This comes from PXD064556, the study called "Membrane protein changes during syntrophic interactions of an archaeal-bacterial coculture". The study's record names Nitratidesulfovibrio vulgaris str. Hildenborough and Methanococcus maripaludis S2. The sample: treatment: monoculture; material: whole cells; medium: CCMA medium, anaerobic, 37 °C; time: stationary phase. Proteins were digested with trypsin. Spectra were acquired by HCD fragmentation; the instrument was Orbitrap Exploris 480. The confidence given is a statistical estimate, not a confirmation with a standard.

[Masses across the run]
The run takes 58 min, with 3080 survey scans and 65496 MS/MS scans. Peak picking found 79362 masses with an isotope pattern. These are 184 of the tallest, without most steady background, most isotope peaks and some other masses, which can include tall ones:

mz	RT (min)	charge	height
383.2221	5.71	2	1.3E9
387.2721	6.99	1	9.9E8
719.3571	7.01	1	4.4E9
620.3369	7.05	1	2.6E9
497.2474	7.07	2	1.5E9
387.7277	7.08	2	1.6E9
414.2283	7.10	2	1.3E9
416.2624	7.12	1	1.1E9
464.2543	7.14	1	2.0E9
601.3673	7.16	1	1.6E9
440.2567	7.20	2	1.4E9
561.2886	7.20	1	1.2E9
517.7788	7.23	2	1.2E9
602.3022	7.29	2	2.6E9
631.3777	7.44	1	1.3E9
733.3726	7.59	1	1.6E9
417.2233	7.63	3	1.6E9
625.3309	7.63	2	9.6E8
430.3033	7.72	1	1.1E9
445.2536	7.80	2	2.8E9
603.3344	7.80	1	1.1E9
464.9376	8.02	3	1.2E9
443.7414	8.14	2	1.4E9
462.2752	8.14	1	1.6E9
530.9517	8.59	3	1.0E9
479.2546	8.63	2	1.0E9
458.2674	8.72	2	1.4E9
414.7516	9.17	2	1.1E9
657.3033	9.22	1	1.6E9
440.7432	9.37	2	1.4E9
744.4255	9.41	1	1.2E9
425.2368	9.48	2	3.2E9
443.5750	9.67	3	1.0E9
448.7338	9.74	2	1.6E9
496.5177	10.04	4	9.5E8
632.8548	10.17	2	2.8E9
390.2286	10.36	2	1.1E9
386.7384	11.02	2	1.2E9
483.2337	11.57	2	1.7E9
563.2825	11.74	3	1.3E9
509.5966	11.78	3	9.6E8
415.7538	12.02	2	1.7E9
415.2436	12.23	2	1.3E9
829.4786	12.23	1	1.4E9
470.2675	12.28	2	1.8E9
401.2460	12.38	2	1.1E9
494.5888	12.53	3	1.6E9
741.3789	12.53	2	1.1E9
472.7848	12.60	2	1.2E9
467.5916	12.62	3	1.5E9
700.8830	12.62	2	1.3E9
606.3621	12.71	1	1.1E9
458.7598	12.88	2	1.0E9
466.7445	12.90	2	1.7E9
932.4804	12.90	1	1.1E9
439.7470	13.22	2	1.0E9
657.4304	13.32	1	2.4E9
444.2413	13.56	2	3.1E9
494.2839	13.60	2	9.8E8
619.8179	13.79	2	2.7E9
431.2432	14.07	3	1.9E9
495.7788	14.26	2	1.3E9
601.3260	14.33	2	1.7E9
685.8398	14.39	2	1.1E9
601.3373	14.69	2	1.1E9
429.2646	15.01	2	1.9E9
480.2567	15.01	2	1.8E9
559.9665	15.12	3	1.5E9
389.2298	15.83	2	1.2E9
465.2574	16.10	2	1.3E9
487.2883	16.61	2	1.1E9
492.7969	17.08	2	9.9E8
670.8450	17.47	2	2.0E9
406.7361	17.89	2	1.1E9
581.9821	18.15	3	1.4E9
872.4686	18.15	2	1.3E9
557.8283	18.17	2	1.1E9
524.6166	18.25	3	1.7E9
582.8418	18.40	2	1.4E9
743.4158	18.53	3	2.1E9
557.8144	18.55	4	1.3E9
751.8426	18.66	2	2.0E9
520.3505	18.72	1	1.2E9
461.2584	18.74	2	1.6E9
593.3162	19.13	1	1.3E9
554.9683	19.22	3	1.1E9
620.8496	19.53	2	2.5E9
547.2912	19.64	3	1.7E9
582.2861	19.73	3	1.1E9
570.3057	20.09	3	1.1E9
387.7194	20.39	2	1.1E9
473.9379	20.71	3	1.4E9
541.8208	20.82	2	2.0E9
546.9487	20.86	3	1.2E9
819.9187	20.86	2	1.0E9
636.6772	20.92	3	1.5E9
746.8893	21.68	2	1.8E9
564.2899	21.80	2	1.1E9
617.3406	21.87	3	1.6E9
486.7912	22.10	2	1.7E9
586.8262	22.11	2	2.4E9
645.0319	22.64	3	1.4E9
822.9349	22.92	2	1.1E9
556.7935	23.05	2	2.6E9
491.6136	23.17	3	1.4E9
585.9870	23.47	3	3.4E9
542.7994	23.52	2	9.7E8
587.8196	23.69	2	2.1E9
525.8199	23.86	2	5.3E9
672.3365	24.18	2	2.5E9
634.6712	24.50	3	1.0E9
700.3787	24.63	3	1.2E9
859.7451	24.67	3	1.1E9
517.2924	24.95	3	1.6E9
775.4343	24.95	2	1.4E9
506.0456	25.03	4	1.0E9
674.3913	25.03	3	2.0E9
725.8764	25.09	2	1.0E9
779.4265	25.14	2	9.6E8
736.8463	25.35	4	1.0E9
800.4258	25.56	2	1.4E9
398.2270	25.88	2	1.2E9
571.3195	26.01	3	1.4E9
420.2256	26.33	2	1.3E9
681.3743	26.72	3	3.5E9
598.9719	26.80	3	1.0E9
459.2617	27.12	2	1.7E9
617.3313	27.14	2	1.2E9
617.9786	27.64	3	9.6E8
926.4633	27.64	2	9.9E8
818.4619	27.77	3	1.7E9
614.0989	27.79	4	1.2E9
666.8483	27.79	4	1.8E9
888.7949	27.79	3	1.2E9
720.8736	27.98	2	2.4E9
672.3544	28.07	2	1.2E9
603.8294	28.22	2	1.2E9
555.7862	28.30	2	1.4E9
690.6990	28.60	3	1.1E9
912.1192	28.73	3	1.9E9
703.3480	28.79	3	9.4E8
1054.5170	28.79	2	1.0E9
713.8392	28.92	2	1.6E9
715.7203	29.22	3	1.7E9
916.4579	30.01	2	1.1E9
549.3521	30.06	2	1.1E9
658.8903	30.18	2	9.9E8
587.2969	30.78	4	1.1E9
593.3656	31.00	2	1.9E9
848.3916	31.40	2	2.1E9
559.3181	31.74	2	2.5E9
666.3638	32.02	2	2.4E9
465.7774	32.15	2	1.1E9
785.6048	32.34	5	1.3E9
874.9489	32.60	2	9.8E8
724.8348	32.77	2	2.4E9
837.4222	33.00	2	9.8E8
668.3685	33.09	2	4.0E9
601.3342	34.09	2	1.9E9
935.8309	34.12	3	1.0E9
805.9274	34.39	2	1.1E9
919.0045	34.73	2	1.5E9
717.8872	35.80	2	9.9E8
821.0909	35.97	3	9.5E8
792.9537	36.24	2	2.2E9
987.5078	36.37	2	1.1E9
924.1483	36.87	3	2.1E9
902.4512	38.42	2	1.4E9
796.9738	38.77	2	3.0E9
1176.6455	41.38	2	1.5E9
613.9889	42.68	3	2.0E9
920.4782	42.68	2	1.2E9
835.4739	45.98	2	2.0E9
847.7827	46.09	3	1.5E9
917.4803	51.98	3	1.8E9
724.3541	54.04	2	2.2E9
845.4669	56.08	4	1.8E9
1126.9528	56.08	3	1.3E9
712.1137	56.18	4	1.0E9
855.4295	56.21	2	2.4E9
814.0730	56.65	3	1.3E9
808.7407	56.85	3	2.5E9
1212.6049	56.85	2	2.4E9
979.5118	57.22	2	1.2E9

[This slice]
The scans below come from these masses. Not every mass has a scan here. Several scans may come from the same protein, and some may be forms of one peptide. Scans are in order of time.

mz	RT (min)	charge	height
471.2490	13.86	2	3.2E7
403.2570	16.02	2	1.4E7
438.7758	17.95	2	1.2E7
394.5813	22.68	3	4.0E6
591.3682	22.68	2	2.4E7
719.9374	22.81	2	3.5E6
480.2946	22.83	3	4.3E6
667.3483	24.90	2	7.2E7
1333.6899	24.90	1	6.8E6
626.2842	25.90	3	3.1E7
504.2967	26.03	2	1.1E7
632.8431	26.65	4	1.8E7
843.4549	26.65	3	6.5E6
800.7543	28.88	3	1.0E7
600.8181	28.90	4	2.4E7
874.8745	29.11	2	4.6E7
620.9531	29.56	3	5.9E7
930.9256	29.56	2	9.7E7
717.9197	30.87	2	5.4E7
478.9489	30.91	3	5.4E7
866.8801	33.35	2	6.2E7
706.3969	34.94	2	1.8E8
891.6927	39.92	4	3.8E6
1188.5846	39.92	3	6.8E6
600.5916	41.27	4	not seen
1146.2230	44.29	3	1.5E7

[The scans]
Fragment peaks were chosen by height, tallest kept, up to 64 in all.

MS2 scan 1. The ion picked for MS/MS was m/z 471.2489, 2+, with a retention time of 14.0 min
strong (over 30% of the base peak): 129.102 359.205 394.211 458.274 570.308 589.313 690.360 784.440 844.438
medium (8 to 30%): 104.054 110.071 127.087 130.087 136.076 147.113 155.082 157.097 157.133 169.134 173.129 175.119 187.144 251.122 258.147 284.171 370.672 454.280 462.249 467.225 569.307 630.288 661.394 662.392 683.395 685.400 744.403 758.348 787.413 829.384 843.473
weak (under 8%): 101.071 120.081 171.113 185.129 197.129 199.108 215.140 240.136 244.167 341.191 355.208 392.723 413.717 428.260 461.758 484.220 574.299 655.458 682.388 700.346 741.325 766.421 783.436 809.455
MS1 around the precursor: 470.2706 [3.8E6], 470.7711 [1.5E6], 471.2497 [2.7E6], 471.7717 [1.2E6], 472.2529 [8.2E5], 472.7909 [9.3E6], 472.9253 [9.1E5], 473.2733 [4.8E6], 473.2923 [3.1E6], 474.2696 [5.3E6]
Ion assignments: {"y1 +R": 175.119, "y3 +PS": 359.205, "y4 +V": 458.274, "y5 +M": 589.313, "y6 +T": 690.360, "y7 +P": 787.413, "y7^2": 394.211, "y8 +G": 844.438, "b2 +PG": 155.082, "b5 +PTM": 484.220, "y3-H2O": 341.191, "y8-H2O^2": 413.717, "a2": 127.087, "imm. M": 104.054}
Best match: PGPTMVPSR
Probability correct: 99%
Source protein: Aspartate aminotransferase (aspC, Q6M080)

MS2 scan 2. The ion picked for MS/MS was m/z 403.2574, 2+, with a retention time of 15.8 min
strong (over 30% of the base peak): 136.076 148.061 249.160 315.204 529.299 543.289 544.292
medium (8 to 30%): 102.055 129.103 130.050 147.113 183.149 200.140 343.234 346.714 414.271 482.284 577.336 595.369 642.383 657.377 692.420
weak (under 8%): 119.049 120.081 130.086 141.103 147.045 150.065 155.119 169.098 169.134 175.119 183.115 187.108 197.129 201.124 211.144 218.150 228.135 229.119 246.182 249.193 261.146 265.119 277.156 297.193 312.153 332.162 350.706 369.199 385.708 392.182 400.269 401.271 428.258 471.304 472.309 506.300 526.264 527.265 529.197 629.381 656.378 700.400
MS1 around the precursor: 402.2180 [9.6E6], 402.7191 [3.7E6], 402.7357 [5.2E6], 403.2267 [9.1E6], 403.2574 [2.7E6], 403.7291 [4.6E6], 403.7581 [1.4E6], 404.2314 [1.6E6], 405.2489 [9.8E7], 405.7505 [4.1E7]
Ion assignments: {"y1 +R": 175.119, "y3 +GH": 369.199, "y4 +I": 482.284, "y5 +I": 595.369, "y6 +P": 692.420, "y6^2": 346.714, "b2 +LP": 211.144, "a2": 183.149}
Best match: LPIIGHR
Probability correct: 65%
Source protein: Aspartate aminotransferase (aspC, Q6M080), if the peptide is right

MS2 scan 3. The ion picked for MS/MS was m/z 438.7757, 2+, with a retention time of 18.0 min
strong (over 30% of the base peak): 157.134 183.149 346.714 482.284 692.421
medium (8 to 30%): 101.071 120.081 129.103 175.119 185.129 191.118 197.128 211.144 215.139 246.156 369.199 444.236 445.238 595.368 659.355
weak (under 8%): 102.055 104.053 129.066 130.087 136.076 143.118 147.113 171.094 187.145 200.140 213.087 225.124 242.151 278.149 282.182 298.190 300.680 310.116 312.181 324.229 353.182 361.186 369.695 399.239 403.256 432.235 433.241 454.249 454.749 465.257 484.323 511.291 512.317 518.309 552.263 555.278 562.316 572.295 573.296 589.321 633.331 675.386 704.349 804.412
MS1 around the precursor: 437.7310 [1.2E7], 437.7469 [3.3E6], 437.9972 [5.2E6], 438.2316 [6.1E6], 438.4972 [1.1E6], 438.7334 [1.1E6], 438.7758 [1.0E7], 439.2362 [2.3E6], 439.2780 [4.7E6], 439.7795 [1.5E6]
Ion assignments: {"y1 +R": 175.119, "y2 +H": 312.181, "y3 +G": 369.199, "y4 +I": 482.284, "y5 +I": 595.368, "y5^2": 298.190, "y6 +P": 692.421, "y6^2": 346.714, "y7^2 +L": 403.256, "b2 +AL": 185.129, "b3 +P": 282.182, "y4-NH3": 465.257, "a2": 157.134, "internal LP-CO": 183.149, "internal LP": 211.144, "internal LPI": 324.229, "internal PIIGH": 518.309}
Best match: ALPIIGHR
Probability correct: 99%
Source protein: Aspartate aminotransferase (aspC, Q6M080)

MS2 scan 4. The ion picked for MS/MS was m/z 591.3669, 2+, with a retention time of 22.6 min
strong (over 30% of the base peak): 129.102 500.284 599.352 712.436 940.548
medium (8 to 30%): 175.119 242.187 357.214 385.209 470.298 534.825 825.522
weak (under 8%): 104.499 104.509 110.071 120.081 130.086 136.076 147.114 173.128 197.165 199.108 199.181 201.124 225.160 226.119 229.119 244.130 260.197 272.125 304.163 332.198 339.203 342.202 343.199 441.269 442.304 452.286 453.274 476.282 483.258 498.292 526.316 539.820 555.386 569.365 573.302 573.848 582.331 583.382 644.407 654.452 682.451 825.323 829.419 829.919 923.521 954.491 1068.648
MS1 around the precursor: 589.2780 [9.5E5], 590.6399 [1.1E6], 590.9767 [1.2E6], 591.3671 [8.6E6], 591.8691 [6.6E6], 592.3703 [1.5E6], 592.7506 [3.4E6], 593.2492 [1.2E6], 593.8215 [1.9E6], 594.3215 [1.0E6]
Ion assignments: {"y1 +R": 175.119, "y2 +E": 304.163, "y4 +PV": 500.284, "y5 +V": 599.352, "y6 +I": 712.436, "y7 +L": 825.522, "y8 +D": 940.548, "y9 +K": 1068.648, "y9^2": 534.825, "b2 +LK": 242.187, "b3 +D": 357.214, "b4 +L": 470.298, "b5 +I": 583.382, "b6 +V": 682.451, "y4-NH3": 483.258, "y5-NH3": 582.331, "y8-NH3": 923.521, "y9-NH3^2": 526.316, "b2-NH3": 225.160, "b3-H2O": 339.203, "b4-H2O": 452.286, "b4-NH3": 453.274, "a4": 442.304, "a5": 555.386, "a6": 654.452, "internal DL-CO": 201.124, "internal DL": 229.119, "internal KD": 244.130, "internal DLI": 342.202, "internal DLIV": 441.269}
Best match: LKDLIVPVER
Probability correct: 90%
Alternative assignments: LKDIIVPVER [10%]
These differ only by I and L, which have the same mass.
Source protein: 4Fe-4S ferredoxin-type domain-containing protein (ehaR, Q6LX87)

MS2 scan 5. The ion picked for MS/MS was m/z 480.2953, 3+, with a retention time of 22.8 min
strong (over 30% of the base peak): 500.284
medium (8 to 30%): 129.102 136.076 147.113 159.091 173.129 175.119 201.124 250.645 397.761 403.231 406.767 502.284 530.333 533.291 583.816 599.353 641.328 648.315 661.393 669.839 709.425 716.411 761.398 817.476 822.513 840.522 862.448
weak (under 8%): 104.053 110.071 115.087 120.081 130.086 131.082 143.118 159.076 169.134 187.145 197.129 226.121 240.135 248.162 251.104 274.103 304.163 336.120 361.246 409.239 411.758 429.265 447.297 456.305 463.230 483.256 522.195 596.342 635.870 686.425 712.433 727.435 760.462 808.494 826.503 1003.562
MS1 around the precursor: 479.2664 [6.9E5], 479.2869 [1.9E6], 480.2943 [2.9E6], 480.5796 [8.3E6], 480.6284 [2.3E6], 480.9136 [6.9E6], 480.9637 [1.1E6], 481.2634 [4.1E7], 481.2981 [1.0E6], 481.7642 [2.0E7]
Against scan 4, this peptide measures about 257.14 Da heavier. Recurring here: that scan's y1, y2, y4, y5 and y6. Moved by the same mass: that scan's b4 to 727.435 (b6 here), b5 to 840.522 (b7 here).
Ion assignments: {"y1 +R": 175.119, "y2 +E": 304.163, "y3 +V": 403.231, "y4 +P": 500.284, "y4^2": 250.645, "y5 +V": 599.353, "y6 +I": 712.433, "b6": 727.435, "b7 +I": 840.522, "y4-NH3": 483.256, "y7-NH3": 808.494, "b2-H2O": 240.135, "b5-H2O": 596.342, "b6-H2O": 709.425, "b7-H2O": 822.513, "b7-H2O^2": 411.758}
Best match: EKLKDLIVPVER
Probability correct: 99%
Source protein: 4Fe-4S ferredoxin-type domain-containing protein (ehaR, Q6LX87)
Looks chimeric with: TGDYWGVKGDLTK, charge 3, m/z 480.58; its peaks: y1 147.113, b2 159.076, y2 248.162, b3 274.103, y3 361.246, y5 533.291, y6 661.393, y7 760.462, y8 817.476, y9 1003.562

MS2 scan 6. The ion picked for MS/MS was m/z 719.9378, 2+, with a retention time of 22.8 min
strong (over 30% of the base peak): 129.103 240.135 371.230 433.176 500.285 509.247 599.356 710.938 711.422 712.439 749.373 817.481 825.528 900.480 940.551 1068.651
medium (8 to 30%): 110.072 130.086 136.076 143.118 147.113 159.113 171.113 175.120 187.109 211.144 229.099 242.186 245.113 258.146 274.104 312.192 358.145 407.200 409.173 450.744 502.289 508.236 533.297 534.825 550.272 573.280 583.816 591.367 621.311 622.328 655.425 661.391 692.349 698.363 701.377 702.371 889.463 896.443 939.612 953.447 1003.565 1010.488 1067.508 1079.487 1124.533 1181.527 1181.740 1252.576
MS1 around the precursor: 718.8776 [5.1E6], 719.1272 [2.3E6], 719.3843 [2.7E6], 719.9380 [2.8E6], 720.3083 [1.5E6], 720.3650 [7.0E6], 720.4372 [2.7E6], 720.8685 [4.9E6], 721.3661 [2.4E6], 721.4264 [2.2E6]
The same neutral mass as scan 5, at another charge and at about the same time. Recurring here: that scan's y1, y4, y5 and y6.
Ion assignments: {"y1 +R": 175.120, "y4 +PVE": 500.285, "y5 +V": 599.356, "y6 +I": 712.439, "y7 +L": 825.528, "y8 +D": 940.551, "y9 +K": 1068.651, "y9^2": 534.825, "y10 +L": 1181.740, "y10^2": 591.367, "y11^2 +K": 655.425, "b2 +EK": 258.146, "b3 +L": 371.230, "b2-H2O": 240.135, "precursor-H2O^2": 710.938, "precursor-NH3^2": 711.422}
Best match: EKLKDLIVPVER
Probability correct: 99%
Source protein: 4Fe-4S ferredoxin-type domain-containing protein (ehaR, Q6LX87)
Looks chimeric with: TGDYWGVKGDLTK, charge 2, m/z 720.37; its peaks: y1 147.113, b3 274.104, y5 533.297, y6 661.391, y8 817.481, y9 1003.565, b10 1079.487

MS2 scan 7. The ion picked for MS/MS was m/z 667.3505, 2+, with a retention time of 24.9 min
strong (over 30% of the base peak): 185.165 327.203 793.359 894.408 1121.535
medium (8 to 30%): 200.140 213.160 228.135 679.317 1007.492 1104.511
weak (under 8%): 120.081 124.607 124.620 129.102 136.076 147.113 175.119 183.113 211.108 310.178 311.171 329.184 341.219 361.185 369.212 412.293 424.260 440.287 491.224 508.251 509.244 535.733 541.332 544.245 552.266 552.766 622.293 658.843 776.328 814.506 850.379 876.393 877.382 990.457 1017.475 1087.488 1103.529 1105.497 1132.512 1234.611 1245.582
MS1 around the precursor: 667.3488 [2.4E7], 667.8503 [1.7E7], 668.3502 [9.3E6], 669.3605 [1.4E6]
Ion assignments: {"y1 +R": 175.119, "y3 +GE": 361.185, "y4 +F": 508.251, "y5 +N": 622.293, "y6 +G": 679.317, "y7 +N": 793.359, "y8 +T": 894.408, "y9 +I": 1007.492, "y10 +N": 1121.535, "y11 +I": 1234.611, "b2 +VI": 213.160, "b3 +N": 327.203, "b4 +I": 440.287, "b5 +T": 541.332, "y4-NH3": 491.224, "y7-NH3": 776.328, "y8-H2O": 876.393, "y8-NH3": 877.382, "y9-NH3": 990.457, "y10-H2O": 1103.529, "y10-NH3": 1104.511, "y10-H2O^2": 552.266, "b3-NH3": 310.178, "a2": 185.165, "a4": 412.293, "internal IN-CO": 200.140, "internal IN": 228.135, "internal NIT-H2O": 311.171, "internal NIT": 329.184, "internal INI": 341.219, "imm. F": 120.081, "y10-H2O^2 13C": 552.766}
Best match: VINITNGNFGER
Probability correct: 99%
Source protein: Aspartate aminotransferase (aspC, Q6M080)

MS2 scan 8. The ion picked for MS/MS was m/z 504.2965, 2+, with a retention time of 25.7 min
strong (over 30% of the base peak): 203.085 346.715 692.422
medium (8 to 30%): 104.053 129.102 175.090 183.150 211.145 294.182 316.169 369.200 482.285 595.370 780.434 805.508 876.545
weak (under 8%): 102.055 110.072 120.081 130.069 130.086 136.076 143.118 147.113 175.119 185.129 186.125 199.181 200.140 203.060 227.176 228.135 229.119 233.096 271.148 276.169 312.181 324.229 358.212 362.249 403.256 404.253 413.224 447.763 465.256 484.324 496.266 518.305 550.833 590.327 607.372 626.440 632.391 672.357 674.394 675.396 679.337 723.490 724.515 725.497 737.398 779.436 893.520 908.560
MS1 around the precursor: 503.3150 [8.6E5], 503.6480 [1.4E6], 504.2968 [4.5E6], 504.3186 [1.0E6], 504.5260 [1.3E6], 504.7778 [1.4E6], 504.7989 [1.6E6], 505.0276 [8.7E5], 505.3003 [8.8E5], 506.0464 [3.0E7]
Compared with scan 3, this peptide measures about 131.04 Da heavier. Recurring here: scan 3's y1, y2, y3, y4, y5, y6, y6^2 and y7^2. Shifted by that mass: scan 3's b2 to 316.169 (b3 here), b3 to 413.224 (b4 here).
Ion assignments: {"y1 +R": 175.119, "y2 +H": 312.181, "y3 +G": 369.200, "y4 +I": 482.285, "y5 +I": 595.370, "y6 +P": 692.422, "y6^2": 346.715, "y7 +L": 805.508, "y7^2": 403.256, "y8 +A": 876.545, "b2 +MA": 203.085, "b3 +L": 316.169, "b4 +P": 413.224, "y4-NH3": 465.256, "y6-NH3": 675.396, "a2": 175.090, "internal LP-CO": 183.150, "internal AL": 185.129, "internal II-CO": 199.181, "internal LP": 211.145, "internal II": 227.176, "internal LPI": 324.229, "imm. M": 104.053, "imm. H": 110.072}
Best match: MALPIIGHR
Probability correct: 99%
Source protein: Aspartate aminotransferase (aspC, Q6M080)

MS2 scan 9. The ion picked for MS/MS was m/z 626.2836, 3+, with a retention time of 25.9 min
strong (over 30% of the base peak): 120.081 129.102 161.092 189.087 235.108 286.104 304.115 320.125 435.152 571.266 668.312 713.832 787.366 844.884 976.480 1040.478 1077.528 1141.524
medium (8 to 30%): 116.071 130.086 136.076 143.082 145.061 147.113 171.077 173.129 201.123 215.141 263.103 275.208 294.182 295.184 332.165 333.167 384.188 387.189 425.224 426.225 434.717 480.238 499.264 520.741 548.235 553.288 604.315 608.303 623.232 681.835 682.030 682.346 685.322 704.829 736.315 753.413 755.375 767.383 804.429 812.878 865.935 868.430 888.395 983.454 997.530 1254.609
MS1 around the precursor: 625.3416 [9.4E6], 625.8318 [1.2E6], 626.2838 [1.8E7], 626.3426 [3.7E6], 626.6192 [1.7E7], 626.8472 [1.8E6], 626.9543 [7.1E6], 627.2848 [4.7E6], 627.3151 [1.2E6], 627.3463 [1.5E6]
Ion assignments: {"y1 +K": 147.113, "y2 +K": 275.208, "y4 +MM(ox)": 553.288, "y5 +D": 668.312, "y6 +V": 767.383, "y7 +T": 868.430, "y7^2": 434.717, "y8 +D": 983.454, "y9 +G": 1040.478, "y9^2": 520.741, "y10 +T": 1141.524, "y10^2": 571.266, "y11 +L": 1254.609, "y12^2 +D": 685.322, "y13^2 +G": 713.832, "y14^2 +F": 787.366, "y15^2 +D": 844.884, "y16^2 +S": 888.395, "b2 +TS": 189.087, "b3 +D": 304.115, "b6 +FGD": 623.232, "b7 +L": 736.315, "y1-H2O": 129.102, "y1-NH3": 130.086, "y5-CH4SO": 604.315, "y7-CH4SO": 804.429, "y9-CH4SO": 976.480, "y10-CH4SO": 1077.528, "y13-CH4SO^2": 681.835, "y13-H2O^2": 704.829, "y15-CH4SO^2": 812.878, "b2-H2O": 171.077, "b3-H2O": 286.104, "a2": 161.092, "internal TV-CO": 173.129, "internal TV": 201.123, "internal LT": 215.141, "internal DF-CO": 235.108, "internal DF": 263.103, "internal DFG": 320.125, "internal GDLT": 387.189, "internal DFGD": 435.152, "imm. F": 120.081}
Best match: TSDFGDLTGDTVDMM(ox)KK
Probability correct: 55%
Alternative assignments: TSDFGDLTGDTVDM(ox)MKK [40%]
These differ only in where the modification sits.
Source protein: Aspartate aminotransferase (aspC, Q6M080)

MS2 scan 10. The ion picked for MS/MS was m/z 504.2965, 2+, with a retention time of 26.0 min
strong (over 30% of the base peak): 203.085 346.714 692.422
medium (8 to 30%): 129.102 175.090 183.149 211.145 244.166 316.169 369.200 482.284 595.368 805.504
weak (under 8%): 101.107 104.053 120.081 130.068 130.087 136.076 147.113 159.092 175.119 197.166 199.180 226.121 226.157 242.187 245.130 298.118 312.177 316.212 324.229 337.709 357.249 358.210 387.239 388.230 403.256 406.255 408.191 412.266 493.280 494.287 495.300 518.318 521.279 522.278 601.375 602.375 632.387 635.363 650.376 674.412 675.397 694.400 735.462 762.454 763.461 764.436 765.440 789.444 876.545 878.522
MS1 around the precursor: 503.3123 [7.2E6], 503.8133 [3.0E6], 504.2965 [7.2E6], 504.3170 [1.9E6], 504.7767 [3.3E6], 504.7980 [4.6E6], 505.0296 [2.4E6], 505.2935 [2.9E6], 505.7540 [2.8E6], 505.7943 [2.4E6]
Same precursor as scan 8 and at about the same time. Recurring here: that scan's y3, y4, y5, y6, y6^2, y7, y7^2 and y8.
Ion assignments: {"y1 +R": 175.119, "y2 +H": 312.177, "y3 +G": 369.200, "y4 +I": 482.284, "y5 +I": 595.368, "y6 +P": 692.422, "y6^2": 346.714, "y7 +L": 805.504, "y7^2": 403.256, "y8 +A": 876.545, "b2 +MA": 203.085, "b3 +L": 316.169, "y6-NH3": 675.397, "a2": 175.090, "internal LP-CO": 183.149, "internal LP": 211.145, "internal LPI": 324.229, "imm. M": 104.053}
Best match: MALPIIGHR
Probability correct: 99%
Source protein: Aspartate aminotransferase (aspC, Q6M080)

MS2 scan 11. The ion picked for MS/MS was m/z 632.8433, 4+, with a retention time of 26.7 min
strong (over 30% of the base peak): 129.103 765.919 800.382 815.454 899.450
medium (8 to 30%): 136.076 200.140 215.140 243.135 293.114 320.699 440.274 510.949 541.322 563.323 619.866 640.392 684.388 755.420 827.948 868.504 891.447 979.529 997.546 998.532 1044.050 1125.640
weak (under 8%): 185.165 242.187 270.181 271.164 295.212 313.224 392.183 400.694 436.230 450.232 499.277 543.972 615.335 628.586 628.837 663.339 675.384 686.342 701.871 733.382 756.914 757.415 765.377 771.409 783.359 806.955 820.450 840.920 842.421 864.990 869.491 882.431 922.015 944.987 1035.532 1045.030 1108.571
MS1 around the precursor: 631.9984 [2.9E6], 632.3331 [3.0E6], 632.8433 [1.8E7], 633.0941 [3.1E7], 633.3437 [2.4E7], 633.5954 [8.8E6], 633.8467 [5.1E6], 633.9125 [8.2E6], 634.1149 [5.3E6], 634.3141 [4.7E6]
Ion assignments: {"y3 +HRK": 440.274, "y4 +T": 541.322, "y4^2": 271.164, "y5 +V": 640.392, "y5^2": 320.699, "y6 +D": 755.420, "y7 +I": 868.504, "y8 +E": 997.546, "y8^2": 499.277, "y9 +K": 1125.640, "y9^2": 563.323, "y10^2 +L": 619.866, "y11^2 +E": 684.388, "y12^2 +Y": 765.919, "y12^3": 510.949, "y13^2 +V": 815.454, "y13^3": 543.972, "y14^2 +V": 864.990, "y15^2 +N": 922.015, "y16^2 +D": 979.529, "y17^2 +E": 1044.050, "y18^2 +E": 1108.571, "b2 +AK": 200.140, "b3 +L": 313.224, "b6 +EED": 686.342, "b7 +N": 800.382, "b7^2": 400.694, "b8 +V": 899.450, "b8^2": 450.232, "b16^2": 944.987, "y1-H2O": 129.103, "y11-H2O^2": 675.384, "y12-H2O^2": 756.914, "y17-NH3^2": 1035.532, "b3-H2O": 295.212, "b7-NH3": 783.359, "b7-NH3^2": 392.183, "b8-NH3": 882.431, "precursor-NH3^4": 628.586, "internal LE-CO": 215.140, "internal KL": 242.187, "internal LE": 243.135, "internal YE": 293.114, "imm. Y": 136.076, "precursor-NH3^4 13C": 628.837, "y12-H2O^2 13C": 757.415}
Best match: AKLEEDNVVYELKEIDVTHRK
Probability correct: 99%
Source protein: 4Fe-4S ferredoxin-type domain-containing protein (ehaR, Q6LX87)

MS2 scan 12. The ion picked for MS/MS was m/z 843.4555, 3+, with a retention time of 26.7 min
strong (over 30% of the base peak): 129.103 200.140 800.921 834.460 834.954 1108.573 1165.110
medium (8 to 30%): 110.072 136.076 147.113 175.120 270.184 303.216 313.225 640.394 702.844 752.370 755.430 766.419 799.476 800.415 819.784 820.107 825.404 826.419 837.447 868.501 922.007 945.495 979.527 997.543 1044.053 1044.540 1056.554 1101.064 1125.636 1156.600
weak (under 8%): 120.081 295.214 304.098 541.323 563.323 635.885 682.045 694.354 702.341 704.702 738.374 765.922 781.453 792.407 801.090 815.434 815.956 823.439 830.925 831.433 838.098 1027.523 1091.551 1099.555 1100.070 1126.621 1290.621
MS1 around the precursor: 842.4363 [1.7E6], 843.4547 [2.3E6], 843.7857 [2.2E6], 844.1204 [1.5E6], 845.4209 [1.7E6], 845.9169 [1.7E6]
Same neutral mass as scan 11, in a different charge state and at about the same time. The peaks in common include that scan's y8, y9, y9^2, y12^2, y15^2, y16^2, y17^2 and y18^2.
Ion assignments: {"y1 +K": 147.113, "y2 +R": 303.216, "y4 +TH": 541.323, "y5 +V": 640.394, "y6 +D": 755.430, "y7 +I": 868.501, "y8 +E": 997.543, "y9 +K": 1125.636, "y9^2": 563.323, "y12^2 +YEL": 765.922, "y15^2 +NVV": 922.007, "y16^2 +D": 979.527, "y17^2 +E": 1044.053, "y18^2 +E": 1108.573, "y19^2 +L": 1165.110, "b2 +AK": 200.140, "b3 +L": 313.225, "b11": 1290.621, "b13^2 +LK": 766.419, "b14^2 +E": 830.925, "y1-H2O": 129.103, "y18-H2O^2": 1099.555, "y18-NH3^2": 1100.070, "y19-NH3^2": 1156.600, "b3-H2O": 295.214, "precursor-H2O^3": 837.447, "imm. H": 110.072, "imm. Y": 136.076, "b14^2 13C": 831.433}
Best match: AKLEEDNVVYELKEIDVTHRK
Probability correct: 99%
Source protein: 4Fe-4S ferredoxin-type domain-containing protein (ehaR, Q6LX87)

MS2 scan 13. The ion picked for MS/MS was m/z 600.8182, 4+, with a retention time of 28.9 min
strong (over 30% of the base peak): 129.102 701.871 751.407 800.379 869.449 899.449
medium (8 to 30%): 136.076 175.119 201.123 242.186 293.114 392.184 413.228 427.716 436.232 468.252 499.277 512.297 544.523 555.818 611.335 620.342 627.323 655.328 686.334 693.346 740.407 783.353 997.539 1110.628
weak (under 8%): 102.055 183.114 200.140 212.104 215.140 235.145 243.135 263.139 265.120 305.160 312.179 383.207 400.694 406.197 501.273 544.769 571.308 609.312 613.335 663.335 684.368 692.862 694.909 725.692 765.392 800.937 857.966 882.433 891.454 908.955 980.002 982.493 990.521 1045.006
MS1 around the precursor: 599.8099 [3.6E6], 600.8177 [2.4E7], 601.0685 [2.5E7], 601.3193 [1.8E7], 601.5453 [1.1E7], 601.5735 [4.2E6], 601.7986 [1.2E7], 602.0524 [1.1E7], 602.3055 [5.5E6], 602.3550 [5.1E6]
Against scan 11, this peptide measures about 128.10 Da lighter. Recurring here: scan 11's b2, b6, b7, b7^2 and b8. Moved by the same mass: scan 11's y3 to 312.179 (y2 here), y4 to 413.228 (y3 here), y5 to 512.297 (y4 here), y6 to 627.323 (y5 here), y7 to 740.407 (y6 here).
Ion assignments: {"y1 +R": 175.119, "y2 +H": 312.179, "y3 +T": 413.228, "y4 +V": 512.297, "y5 +D": 627.323, "y6 +I": 740.407, "y7 +E": 869.449, "y8 +K": 997.539, "y8^2": 499.277, "y9 +L": 1110.628, "y9^2": 555.818, "y10^2 +E": 620.342, "y11^2 +Y": 701.871, "y11^3": 468.252, "y12^2 +V": 751.407, "y12^3": 501.273, "y13^2 +V": 800.937, "y14^2 +N": 857.966, "y16^2 +ED": 980.002, "b2 +AK": 200.140, "b5 +LEE": 571.308, "b6 +D": 686.334, "b7 +N": 800.379, "b7^2": 400.694, "b8 +V": 899.449, "y5-H2O": 609.312, "y5-H2O^2": 305.160, "y10-H2O^2": 611.335, "y11-H2O^2": 692.862, "b2-NH3": 183.114, "b7-NH3": 783.353, "b7-NH3^2": 392.184, "b12-H2O^2": 693.346, "internal VT": 201.123, "internal LE-CO": 215.140, "internal VY-CO": 235.145, "internal KL": 242.186, "internal LE": 243.135, "internal VY": 263.139, "internal YE-CO": 265.120, "internal YE": 293.114, "internal YEL": 406.197, "imm. E": 102.055, "imm. Y": 136.076}
Best match: AKLEEDNVVYELKEIDVTHR
Probability correct: 98%
Source protein: 4Fe-4S ferredoxin-type domain-containing protein (ehaR, Q6LX87)

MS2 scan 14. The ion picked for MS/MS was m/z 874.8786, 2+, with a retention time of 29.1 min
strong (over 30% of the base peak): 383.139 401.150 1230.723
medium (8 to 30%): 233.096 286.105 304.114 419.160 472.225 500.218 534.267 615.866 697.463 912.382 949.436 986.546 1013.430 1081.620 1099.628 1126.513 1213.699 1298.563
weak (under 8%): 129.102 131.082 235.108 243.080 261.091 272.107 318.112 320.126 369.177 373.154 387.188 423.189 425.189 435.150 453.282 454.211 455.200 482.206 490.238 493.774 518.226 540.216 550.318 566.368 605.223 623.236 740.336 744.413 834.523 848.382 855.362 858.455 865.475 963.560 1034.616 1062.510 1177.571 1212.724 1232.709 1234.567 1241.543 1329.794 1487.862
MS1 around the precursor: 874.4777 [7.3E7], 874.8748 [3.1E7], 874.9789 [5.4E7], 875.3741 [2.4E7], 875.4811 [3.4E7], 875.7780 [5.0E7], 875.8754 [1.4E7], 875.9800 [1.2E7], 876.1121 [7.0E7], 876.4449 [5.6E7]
Ion assignments: {"y3 +MM(ox)K": 425.189, "y4 +D": 540.216, "y6 +TV": 740.336, "y7 +D": 855.362, "y8 +G": 912.382, "y9 +T": 1013.430, "y10 +L": 1126.513, "y11 +D": 1241.543, "y12 +G": 1298.563, "b3 +TSD": 304.114, "b6 +FGD": 623.236, "y1-H2O": 129.102, "y8-CH4SO": 848.382, "y9-CH4SO": 949.436, "y10-CH4SO": 1062.510, "y12-CH4SO": 1234.567, "b3-H2O": 286.105, "b6-H2O": 605.223}
Best match: TSDFGDLTGDTVDMM(ox)K
Probability correct: 50%
Alternative assignments: TSDFGDLTGDTVDM(ox)MK [50%]
These differ only in where the modification sits.
Source protein: Aspartate aminotransferase (aspC, Q6M080)
Looks chimeric with: EMGTVPVAEHPLNKLI, charge 2, m/z 874.48; its peaks: b2 261.091, b3 318.112, b4 419.160, b5 518.226, y6 697.463, y7 834.523, y8 963.560, y11 1230.723, y12 1329.794, y14 1487.862

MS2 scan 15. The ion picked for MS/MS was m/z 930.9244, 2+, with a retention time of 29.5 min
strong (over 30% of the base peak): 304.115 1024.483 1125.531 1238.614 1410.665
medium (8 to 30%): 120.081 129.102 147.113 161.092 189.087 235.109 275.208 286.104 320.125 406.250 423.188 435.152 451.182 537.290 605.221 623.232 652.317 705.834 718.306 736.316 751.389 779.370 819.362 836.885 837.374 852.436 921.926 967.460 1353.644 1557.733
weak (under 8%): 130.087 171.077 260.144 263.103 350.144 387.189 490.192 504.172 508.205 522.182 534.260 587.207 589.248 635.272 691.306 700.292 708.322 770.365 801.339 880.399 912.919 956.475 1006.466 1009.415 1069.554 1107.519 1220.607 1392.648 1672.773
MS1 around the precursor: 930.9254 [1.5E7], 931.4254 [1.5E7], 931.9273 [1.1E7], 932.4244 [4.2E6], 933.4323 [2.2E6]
Ion assignments: {"y1 +K": 147.113, "y2 +K": 275.208, "y3 +M": 406.250, "y4 +M": 537.290, "y5 +D": 652.317, "y6 +V": 751.389, "y7 +T": 852.436, "y8 +D": 967.460, "y9 +G": 1024.483, "y10 +T": 1125.531, "y11 +L": 1238.614, "y12 +D": 1353.644, "y13 +G": 1410.665, "y13^2": 705.834, "y14 +F": 1557.733, "y14^2": 779.370, "y15 +D": 1672.773, "y15^2": 836.885, "y16^2 +S": 880.399, "b2 +TS": 189.087, "b3 +D": 304.115, "b4 +F": 451.182, "b5 +G": 508.205, "b6 +D": 623.232, "b7 +L": 736.316, "b10 +TGD": 1009.415, "y1-H2O": 129.102, "y1-NH3": 130.087, "y9-H2O": 1006.466, "y10-H2O": 1107.519, "y11-H2O": 1220.607, "y13-H2O": 1392.648, "y14-H2O^2": 770.365, "b2-H2O": 171.077, "b3-H2O": 286.104, "b5-H2O": 490.192, "b6-H2O": 605.221, "b7-H2O": 718.306, "b8-H2O": 819.362, "a2": 161.092, "a4": 423.188, "a7": 708.322, "precursor-H2O^2": 921.926, "internal DF-CO": 235.109, "internal MK": 260.144, "internal DF": 263.103, "internal DFG": 320.125, "internal GDLT": 387.189, "internal DFGD": 435.152, "imm. F": 120.081}
Best match: TSDFGDLTGDTVDMMKK
Probability correct: 99%
Source protein: Aspartate aminotransferase (aspC, Q6M080)

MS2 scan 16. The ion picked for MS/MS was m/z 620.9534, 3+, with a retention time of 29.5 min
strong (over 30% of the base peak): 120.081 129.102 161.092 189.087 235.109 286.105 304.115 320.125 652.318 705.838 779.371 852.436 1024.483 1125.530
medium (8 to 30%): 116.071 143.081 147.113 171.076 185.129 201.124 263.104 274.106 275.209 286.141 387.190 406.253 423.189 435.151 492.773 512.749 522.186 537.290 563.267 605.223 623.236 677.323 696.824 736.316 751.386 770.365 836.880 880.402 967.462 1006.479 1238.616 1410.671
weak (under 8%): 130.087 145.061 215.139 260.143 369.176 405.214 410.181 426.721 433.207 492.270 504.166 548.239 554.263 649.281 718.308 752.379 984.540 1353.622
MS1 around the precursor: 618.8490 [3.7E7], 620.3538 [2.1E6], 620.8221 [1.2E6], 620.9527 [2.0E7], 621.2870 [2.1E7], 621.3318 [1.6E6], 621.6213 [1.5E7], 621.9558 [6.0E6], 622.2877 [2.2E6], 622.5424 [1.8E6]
The same neutral mass as scan 15, in a different charge state and at about the same time. Recurring here: scan 15's y9, y10, y11, y13, y13^2, y14^2, y15^2 and y16^2.
Ion assignments: {"y1 +K": 147.113, "y2 +K": 275.209, "y3 +M": 406.253, "y4 +M": 537.290, "y5 +D": 652.318, "y6 +V": 751.386, "y7 +T": 852.436, "y7^2": 426.721, "y8 +D": 967.462, "y9 +G": 1024.483, "y9^2": 512.749, "y10 +T": 1125.530, "y10^2": 563.267, "y11 +L": 1238.616, "y12^2 +D": 677.323, "y13 +G": 1410.671, "y13^2": 705.838, "y14^2 +F": 779.371, "y15^2 +D": 836.880, "y16^2 +S": 880.402, "b2 +TS": 189.087, "b3 +D": 304.115, "b6 +FGD": 623.236, "b7 +L": 736.316, "y1-H2O": 129.102, "y1-NH3": 130.087, "y9-H2O": 1006.479, "y10-H2O^2": 554.263, "y14-H2O^2": 770.365, "b2-H2O": 171.076, "b3-H2O": 286.105, "b6-H2O": 605.223, "b7-H2O": 718.308, "a2": 161.092, "internal TV": 201.124, "internal LT": 215.139, "internal DF-CO": 235.109, "internal MK": 260.143, "internal DF": 263.104, "internal TGD": 274.106, "internal GDL": 286.141, "internal DFG": 320.125, "internal GDLT": 387.190, "internal FGDL": 433.207, "internal DFGD": 435.151, "imm. F": 120.081}
Best match: TSDFGDLTGDTVDMMKK
Probability correct: 99%
Source protein: Aspartate aminotransferase (aspC, Q6M080)

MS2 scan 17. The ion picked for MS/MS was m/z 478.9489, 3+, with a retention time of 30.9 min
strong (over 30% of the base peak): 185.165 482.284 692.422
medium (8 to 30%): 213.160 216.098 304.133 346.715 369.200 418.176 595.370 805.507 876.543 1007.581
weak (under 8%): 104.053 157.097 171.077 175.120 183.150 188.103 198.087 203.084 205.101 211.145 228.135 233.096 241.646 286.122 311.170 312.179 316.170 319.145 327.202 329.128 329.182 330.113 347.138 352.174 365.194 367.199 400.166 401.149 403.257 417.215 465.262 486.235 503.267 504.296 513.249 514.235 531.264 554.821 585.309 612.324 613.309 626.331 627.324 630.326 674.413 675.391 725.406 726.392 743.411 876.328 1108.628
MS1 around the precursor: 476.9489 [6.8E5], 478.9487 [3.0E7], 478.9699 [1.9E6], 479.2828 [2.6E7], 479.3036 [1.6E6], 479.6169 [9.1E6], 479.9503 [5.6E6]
Relative to scan 8, the neutral mass is about 427.25 Da heavier. Shared peaks include that scan's y3, y4, y5, y6, y6^2, y7, y7^2 and y8. Shifted by that mass: scan 8's b2 to 630.326 (b6 here), b3 to 743.411 (b7 here).
Ion assignments: {"y1 +R": 175.120, "y2 +H": 312.179, "y3 +G": 369.200, "y4 +I": 482.284, "y4^2": 241.646, "y5 +I": 595.370, "y6 +P": 692.422, "y6^2": 346.715, "y7 +L": 805.507, "y7^2": 403.257, "y8 +A": 876.543, "y9 +M": 1007.581, "y9^2": 504.296, "y10 +T": 1108.628, "y10^2": 554.821, "b2 +VL": 213.160, "b3 +N": 327.202, "b6 +TMA": 630.326, "b7 +L": 743.411, "y3-NH3": 352.174, "y4-NH3": 465.262, "y6-NH3": 675.391, "b6-H2O": 612.324, "b7-H2O": 725.406, "b7-NH3": 726.392, "a2": 185.165, "internal LP-CO": 183.150, "internal NT-CO": 188.103, "internal NT-H2O": 198.087, "internal MA": 203.084, "internal TM-CO": 205.101, "internal LP": 211.145, "internal NT": 216.098, "internal LN": 228.135, "internal TM": 233.096, "internal TMA-H2O": 286.122, "internal TMA": 304.133, "internal LNT-H2O": 311.170, "internal MAL": 316.170, "internal NTM-H2O": 329.128, "internal LNT": 329.182, "internal NTM": 347.138, "internal TMAL": 417.215, "internal NTMA": 418.176, "imm. M": 104.053}
Best match: VLNTMALPIIGHR
Probability correct: 99%
Source protein: Aspartate aminotransferase (aspC, Q6M080)

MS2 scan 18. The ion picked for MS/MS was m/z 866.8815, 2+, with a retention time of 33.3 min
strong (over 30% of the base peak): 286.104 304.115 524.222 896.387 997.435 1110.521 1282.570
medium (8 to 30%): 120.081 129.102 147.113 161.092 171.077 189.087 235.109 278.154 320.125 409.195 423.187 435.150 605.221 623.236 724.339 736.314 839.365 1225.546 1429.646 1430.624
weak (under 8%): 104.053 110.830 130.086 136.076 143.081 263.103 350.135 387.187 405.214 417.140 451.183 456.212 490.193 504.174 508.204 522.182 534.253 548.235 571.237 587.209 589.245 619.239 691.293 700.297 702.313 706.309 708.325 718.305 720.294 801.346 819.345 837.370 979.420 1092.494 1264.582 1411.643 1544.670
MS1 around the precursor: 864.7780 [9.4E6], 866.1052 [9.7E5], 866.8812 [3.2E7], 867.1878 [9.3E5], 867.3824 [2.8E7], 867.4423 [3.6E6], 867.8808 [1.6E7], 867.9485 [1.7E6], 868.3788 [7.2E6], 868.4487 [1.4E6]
Compared with scan 15, the neutral mass is about 128.09 Da lighter. Recurring here: that scan's b2, b3, b4, b5, b6, b7 and y1. Shifted by that mass: scan 15's y4 to 409.195 (y3 here), y5 to 524.222 (y4 here), y7 to 724.339 (y6 here), y8 to 839.365 (y7 here), y9 to 896.387 (y8 here).
Ion assignments: {"y1 +K": 147.113, "y2 +M": 278.154, "y3 +M": 409.195, "y4 +D": 524.222, "y6 +TV": 724.339, "y7 +D": 839.365, "y8 +G": 896.387, "y9 +T": 997.435, "y10 +L": 1110.521, "y11 +D": 1225.546, "y12 +G": 1282.570, "y13 +F": 1429.646, "y14 +D": 1544.670, "b2 +TS": 189.087, "b3 +D": 304.115, "b4 +F": 451.183, "b5 +G": 508.204, "b6 +D": 623.236, "b7 +L": 736.314, "b8 +T": 837.370, "y1-H2O": 129.102, "y1-NH3": 130.086, "y9-H2O": 979.420, "b2-H2O": 171.077, "b3-H2O": 286.104, "b5-H2O": 490.193, "b6-H2O": 605.221, "b7-H2O": 718.305, "a2": 161.092, "a4": 423.187, "a7": 708.325, "internal DF-CO": 235.109, "internal DF": 263.103, "internal DFG": 320.125, "internal SDF": 350.135, "internal GDLT": 387.187, "internal DFGD": 435.150, "imm. M": 104.053, "imm. F": 120.081}
Best match: TSDFGDLTGDTVDMMK
Probability correct: 99%
Source protein: Aspartate aminotransferase (aspC, Q6M080)

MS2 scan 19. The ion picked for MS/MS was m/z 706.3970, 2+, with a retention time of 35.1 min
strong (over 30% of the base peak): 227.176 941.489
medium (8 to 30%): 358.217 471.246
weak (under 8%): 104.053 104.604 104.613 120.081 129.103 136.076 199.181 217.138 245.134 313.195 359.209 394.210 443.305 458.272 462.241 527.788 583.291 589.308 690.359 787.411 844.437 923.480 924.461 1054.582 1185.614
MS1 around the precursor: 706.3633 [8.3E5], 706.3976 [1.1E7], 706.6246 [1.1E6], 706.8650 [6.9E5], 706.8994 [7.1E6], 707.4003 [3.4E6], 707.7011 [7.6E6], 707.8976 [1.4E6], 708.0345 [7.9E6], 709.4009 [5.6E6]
Relative to scan 1, this peptide measures about 470.30 Da heavier. Shared peaks include that scan's y3, y4, y5, y6, y7, y7^2 and y8.
Ion assignments: {"y3 +PSR": 359.209, "y4 +V": 458.272, "y5 +M": 589.308, "y6 +T": 690.359, "y7 +P": 787.411, "y7^2": 394.210, "y8 +G": 844.437, "y9 +P": 941.489, "y9^2": 471.246, "y10 +I": 1054.582, "y10^2": 527.788, "y11 +M": 1185.614, "b2 +LL": 227.176, "b3 +M": 358.217, "y9-H2O": 923.480, "y9-NH3": 924.461, "y9-H2O^2": 462.241, "a2": 199.181, "internal LM-CO": 217.138, "internal LM": 245.134, "internal PGPTMV": 583.291, "imm. M": 104.053}
Best match: LLMIPGPTMVPSR
Probability correct: 99%
Source protein: Aspartate aminotransferase (aspC, Q6M080)

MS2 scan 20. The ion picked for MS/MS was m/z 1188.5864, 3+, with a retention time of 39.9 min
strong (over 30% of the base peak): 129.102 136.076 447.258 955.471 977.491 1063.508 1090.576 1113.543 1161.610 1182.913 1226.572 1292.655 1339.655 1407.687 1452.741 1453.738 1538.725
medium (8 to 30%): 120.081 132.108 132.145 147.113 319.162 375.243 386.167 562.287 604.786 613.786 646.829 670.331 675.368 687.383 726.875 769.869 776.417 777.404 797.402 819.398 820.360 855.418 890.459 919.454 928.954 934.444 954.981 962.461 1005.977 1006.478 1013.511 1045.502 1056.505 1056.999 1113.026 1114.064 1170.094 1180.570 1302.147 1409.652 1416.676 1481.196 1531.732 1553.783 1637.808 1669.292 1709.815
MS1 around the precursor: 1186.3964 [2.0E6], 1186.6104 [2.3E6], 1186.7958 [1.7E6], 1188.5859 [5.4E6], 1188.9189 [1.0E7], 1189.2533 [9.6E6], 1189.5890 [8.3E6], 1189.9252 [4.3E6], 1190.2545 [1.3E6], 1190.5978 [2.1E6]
Ion assignments: {"y1 +K": 147.113, "y3 +GD": 319.162, "y4 +K": 447.258, "y5 +D": 562.287, "y6 +L": 675.368, "y7 +T": 776.417, "y8 +N": 890.459, "y9 +S": 977.491, "y10 +I": 1090.576, "y11 +A": 1161.610, "y12 +M": 1292.655, "y12^2": 646.829, "y13 +D": 1407.687, "y14 +M": 1538.725, "y14^2": 769.869, "y15 +V": 1637.808, "y15^2": 819.398, "y20^2": 1005.977, "y21^2 +T": 1056.505, "b3 +KVF": 375.243, "b8": 962.461, "b9 +T": 1063.508, "b10 +Y": 1226.572, "b10^2": 613.786, "b11 +I": 1339.655, "b11^2": 670.331, "b12 +I": 1452.741, "b12^2": 726.875, "b13 +T": 1553.783, "b13^2": 777.404, "b19^2": 1013.511, "y1-H2O": 129.102, "y32-NH3^2": 1709.815, "b9-H2O": 1045.502, "b10-H2O^2": 604.786, "b14-NH3^2": 797.402, "b17-H2O^2": 919.454, "b18-H2O^2": 954.981, "b18-NH3^2": 955.471, "precursor-NH3^3": 1182.913, "imm. F": 120.081, "imm. Y": 136.076, "y20^2 13C": 1006.478, "y21^2 13C": 1056.999, "b12 13C": 1453.738}
Best match: KVFQTENDTYIITGSGTAVMDMAISNTLDKGDK
Probability correct: 99%
Source protein: Aspartate aminotransferase (aspC, Q6M080)

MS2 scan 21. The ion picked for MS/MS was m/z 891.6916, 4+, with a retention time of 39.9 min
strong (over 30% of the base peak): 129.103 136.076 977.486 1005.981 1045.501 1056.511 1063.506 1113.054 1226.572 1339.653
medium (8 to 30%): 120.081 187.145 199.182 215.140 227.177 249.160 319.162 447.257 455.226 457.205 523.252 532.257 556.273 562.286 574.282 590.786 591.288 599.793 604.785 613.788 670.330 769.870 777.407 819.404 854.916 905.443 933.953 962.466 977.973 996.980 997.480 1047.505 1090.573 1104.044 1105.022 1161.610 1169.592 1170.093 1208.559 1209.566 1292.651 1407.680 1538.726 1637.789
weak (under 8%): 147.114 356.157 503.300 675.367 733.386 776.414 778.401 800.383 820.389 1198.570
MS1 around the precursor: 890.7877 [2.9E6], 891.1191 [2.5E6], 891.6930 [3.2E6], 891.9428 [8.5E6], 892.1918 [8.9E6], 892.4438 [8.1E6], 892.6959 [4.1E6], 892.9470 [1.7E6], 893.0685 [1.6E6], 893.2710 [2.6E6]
The same neutral mass as scan 20, at another charge and at about the same time. Shared peaks include that scan's y12, y13, y14, y14^2, y15, y15^2, y20^2 and y21^2.
Ion assignments: {"y1 +K": 147.114, "y3 +GD": 319.162, "y4 +K": 447.257, "y5 +D": 562.286, "y6 +L": 675.367, "y7 +T": 776.414, "y9 +SN": 977.486, "y10 +I": 1090.573, "y11 +A": 1161.610, "y12 +M": 1292.651, "y13 +D": 1407.680, "y14 +M": 1538.726, "y14^2": 769.870, "y15 +V": 1637.789, "y15^2": 819.404, "y16^2 +A": 854.916, "y17^2 +T": 905.443, "y18^2 +G": 933.953, "y20^2 +GS": 1005.981, "y21^2 +T": 1056.511, "y22^2 +I": 1113.054, "y23^2 +I": 1169.592, "b4": 503.300, "b6 +TE": 733.386, "b8 +ND": 962.466, "b9 +T": 1063.506, "b9^2": 532.257, "b10 +Y": 1226.572, "b10^2": 613.788, "b11 +I": 1339.653, "b11^2": 670.330, "b13^2 +IT": 777.407, "y1-H2O": 129.103, "y20-H2O^2": 996.980, "y20-NH3^2": 997.480, "y21-H2O^2": 1047.505, "y22-H2O^2": 1104.044, "b9-H2O": 1045.501, "b9-H2O^2": 523.252, "b10-H2O": 1208.559, "b10-H2O^2": 604.785, "a10": 1198.570, "internal IT-CO": 187.145, "internal II-CO": 199.182, "internal IT": 215.140, "internal II": 227.177, "imm. F": 120.081, "imm. Y": 136.076, "y23^2 13C": 1170.093, "b10-H2O 13C": 1209.566}
Best match: KVFQTENDTYIITGSGTAVMDMAISNTLDKGDK
Probability correct: 99%
Source protein: Aspartate aminotransferase (aspC, Q6M080)

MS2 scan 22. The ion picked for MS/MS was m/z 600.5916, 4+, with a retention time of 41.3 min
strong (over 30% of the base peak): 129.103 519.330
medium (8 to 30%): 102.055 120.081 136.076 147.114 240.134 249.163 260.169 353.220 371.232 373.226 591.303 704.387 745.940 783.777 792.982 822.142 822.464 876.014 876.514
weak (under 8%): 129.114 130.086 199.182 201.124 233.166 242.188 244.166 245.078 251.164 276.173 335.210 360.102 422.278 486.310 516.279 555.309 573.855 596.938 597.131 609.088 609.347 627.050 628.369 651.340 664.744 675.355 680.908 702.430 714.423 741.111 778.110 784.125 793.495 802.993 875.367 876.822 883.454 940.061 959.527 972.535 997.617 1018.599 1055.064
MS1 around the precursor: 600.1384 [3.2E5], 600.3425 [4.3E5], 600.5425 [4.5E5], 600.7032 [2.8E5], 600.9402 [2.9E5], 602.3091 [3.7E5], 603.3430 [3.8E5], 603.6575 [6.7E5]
Ion assignments: none
Best match: not identified

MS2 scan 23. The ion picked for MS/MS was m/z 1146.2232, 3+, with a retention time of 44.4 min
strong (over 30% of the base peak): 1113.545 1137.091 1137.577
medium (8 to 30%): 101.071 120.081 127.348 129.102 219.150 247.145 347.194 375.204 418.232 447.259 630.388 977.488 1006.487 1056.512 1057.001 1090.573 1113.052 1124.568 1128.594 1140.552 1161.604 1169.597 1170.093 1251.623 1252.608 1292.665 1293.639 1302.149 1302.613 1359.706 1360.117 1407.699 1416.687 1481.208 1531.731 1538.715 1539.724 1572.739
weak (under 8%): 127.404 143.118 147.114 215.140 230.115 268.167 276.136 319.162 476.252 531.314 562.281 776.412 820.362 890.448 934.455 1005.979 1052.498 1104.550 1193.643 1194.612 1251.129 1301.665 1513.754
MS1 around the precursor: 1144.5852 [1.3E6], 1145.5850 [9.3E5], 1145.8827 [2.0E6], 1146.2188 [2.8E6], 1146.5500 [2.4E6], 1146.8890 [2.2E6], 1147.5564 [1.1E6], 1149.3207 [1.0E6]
Ion assignments: {"y1 +K": 147.114, "y3 +GD": 319.162, "y4 +K": 447.259, "y5 +D": 562.281, "y7 +TL": 776.412, "y8 +N": 890.448, "y9 +S": 977.488, "y10 +I": 1090.573, "y11 +A": 1161.604, "y12 +M": 1292.665, "y13 +D": 1407.699, "y14 +M": 1538.715, "y20^2": 1005.979, "y21^2 +T": 1056.512, "y22^2 +I": 1113.052, "y23^2 +I": 1169.597, "y24^2 +Y": 1251.129, "y25^2 +T": 1301.665, "y27^2 +N(deam)D": 1416.687, "y28^2 +E": 1481.208, "y29^2 +T": 1531.731, "b2 +VF": 247.145, "b3 +Q": 375.204, "b4 +T": 476.252, "y1-H2O": 129.102, "y22-NH3^2": 1104.550, "a2": 219.150, "precursor-NH3^3": 1140.552, "internal GTA": 230.115, "imm. Q": 101.071, "imm. F": 120.081, "y20^2 13C": 1006.487, "y22^2 13C": 1113.545, "y23^2 13C": 1170.093, "y24^2 13C": 1251.623, "y14 13C": 1539.724}
Best match: VFQTEN(deam)DTYIITGSGTAVMDMAISNTLDKGDK
Probability correct: 45%
Alternative assignments: VFQTENDTYIITGSGTAVMDMAISNTLDKGDK with an M+1 precursor [45%]
The 1 Da shift has two readings: isotope or deamidation.
Source protein: Aspartate aminotransferase (aspC, Q6M080)

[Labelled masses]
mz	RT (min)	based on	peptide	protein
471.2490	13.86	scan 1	PGPTMVPSR	aspC
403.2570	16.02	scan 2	LPIIGHR (uncertain)	aspC, if the peptide is right
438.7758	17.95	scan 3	ALPIIGHR	aspC
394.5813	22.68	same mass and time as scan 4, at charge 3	LKDLIVPVER	ehaR
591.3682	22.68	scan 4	LKDLIVPVER	ehaR
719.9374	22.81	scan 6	EKLKDLIVPVER	ehaR
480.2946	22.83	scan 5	EKLKDLIVPVER	ehaR
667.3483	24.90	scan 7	VINITNGNFGER	aspC
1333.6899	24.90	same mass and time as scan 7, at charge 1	VINITNGNFGER	aspC
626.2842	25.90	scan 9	TSDFGDLTGDTVDMM(ox)KK (site uncertain)	aspC
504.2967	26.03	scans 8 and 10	MALPIIGHR	aspC
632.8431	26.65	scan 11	AKLEEDNVVYELKEIDVTHRK	ehaR
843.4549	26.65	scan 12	AKLEEDNVVYELKEIDVTHRK	ehaR
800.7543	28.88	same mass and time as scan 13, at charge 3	AKLEEDNVVYELKEIDVTHR	ehaR
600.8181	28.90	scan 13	AKLEEDNVVYELKEIDVTHR	ehaR
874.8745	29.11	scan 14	TSDFGDLTGDTVDMM(ox)K (site uncertain)	aspC
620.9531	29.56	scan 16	TSDFGDLTGDTVDMMKK	aspC
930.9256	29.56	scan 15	TSDFGDLTGDTVDMMKK	aspC
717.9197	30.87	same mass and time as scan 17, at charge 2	VLNTMALPIIGHR	aspC
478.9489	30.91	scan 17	VLNTMALPIIGHR	aspC
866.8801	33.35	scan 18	TSDFGDLTGDTVDMMK	aspC
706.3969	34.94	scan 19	LLMIPGPTMVPSR	aspC
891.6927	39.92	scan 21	KVFQTENDTYIITGSGTAVMDMAISNTLDKGDK	aspC
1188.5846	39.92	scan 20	KVFQTENDTYIITGSGTAVMDMAISNTLDKGDK	aspC
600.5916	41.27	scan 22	no label	-
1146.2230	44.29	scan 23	VFQTEN(deam)DTYIITGSGTAVMDMAISNTLDKGDK (uncertain)	aspC

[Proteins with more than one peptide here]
- Scans 1, 3, 7, 8, 9, 10, 14, 15, 16, 17, 18, 19, 20, 21 and 23: 10 peptides of Aspartate aminotransferase (aspC, Q6M080). These scans cover residues 9-95 of its 382 residues. Scan 2 may belong here too.
- Scans 4, 5, 6, 11, 12 and 13: 4 peptides of 4Fe-4S ferredoxin-type domain-containing protein (ehaR, Q6LX87). These scans cover residues 28-39 and 101-121 of its 252 residues.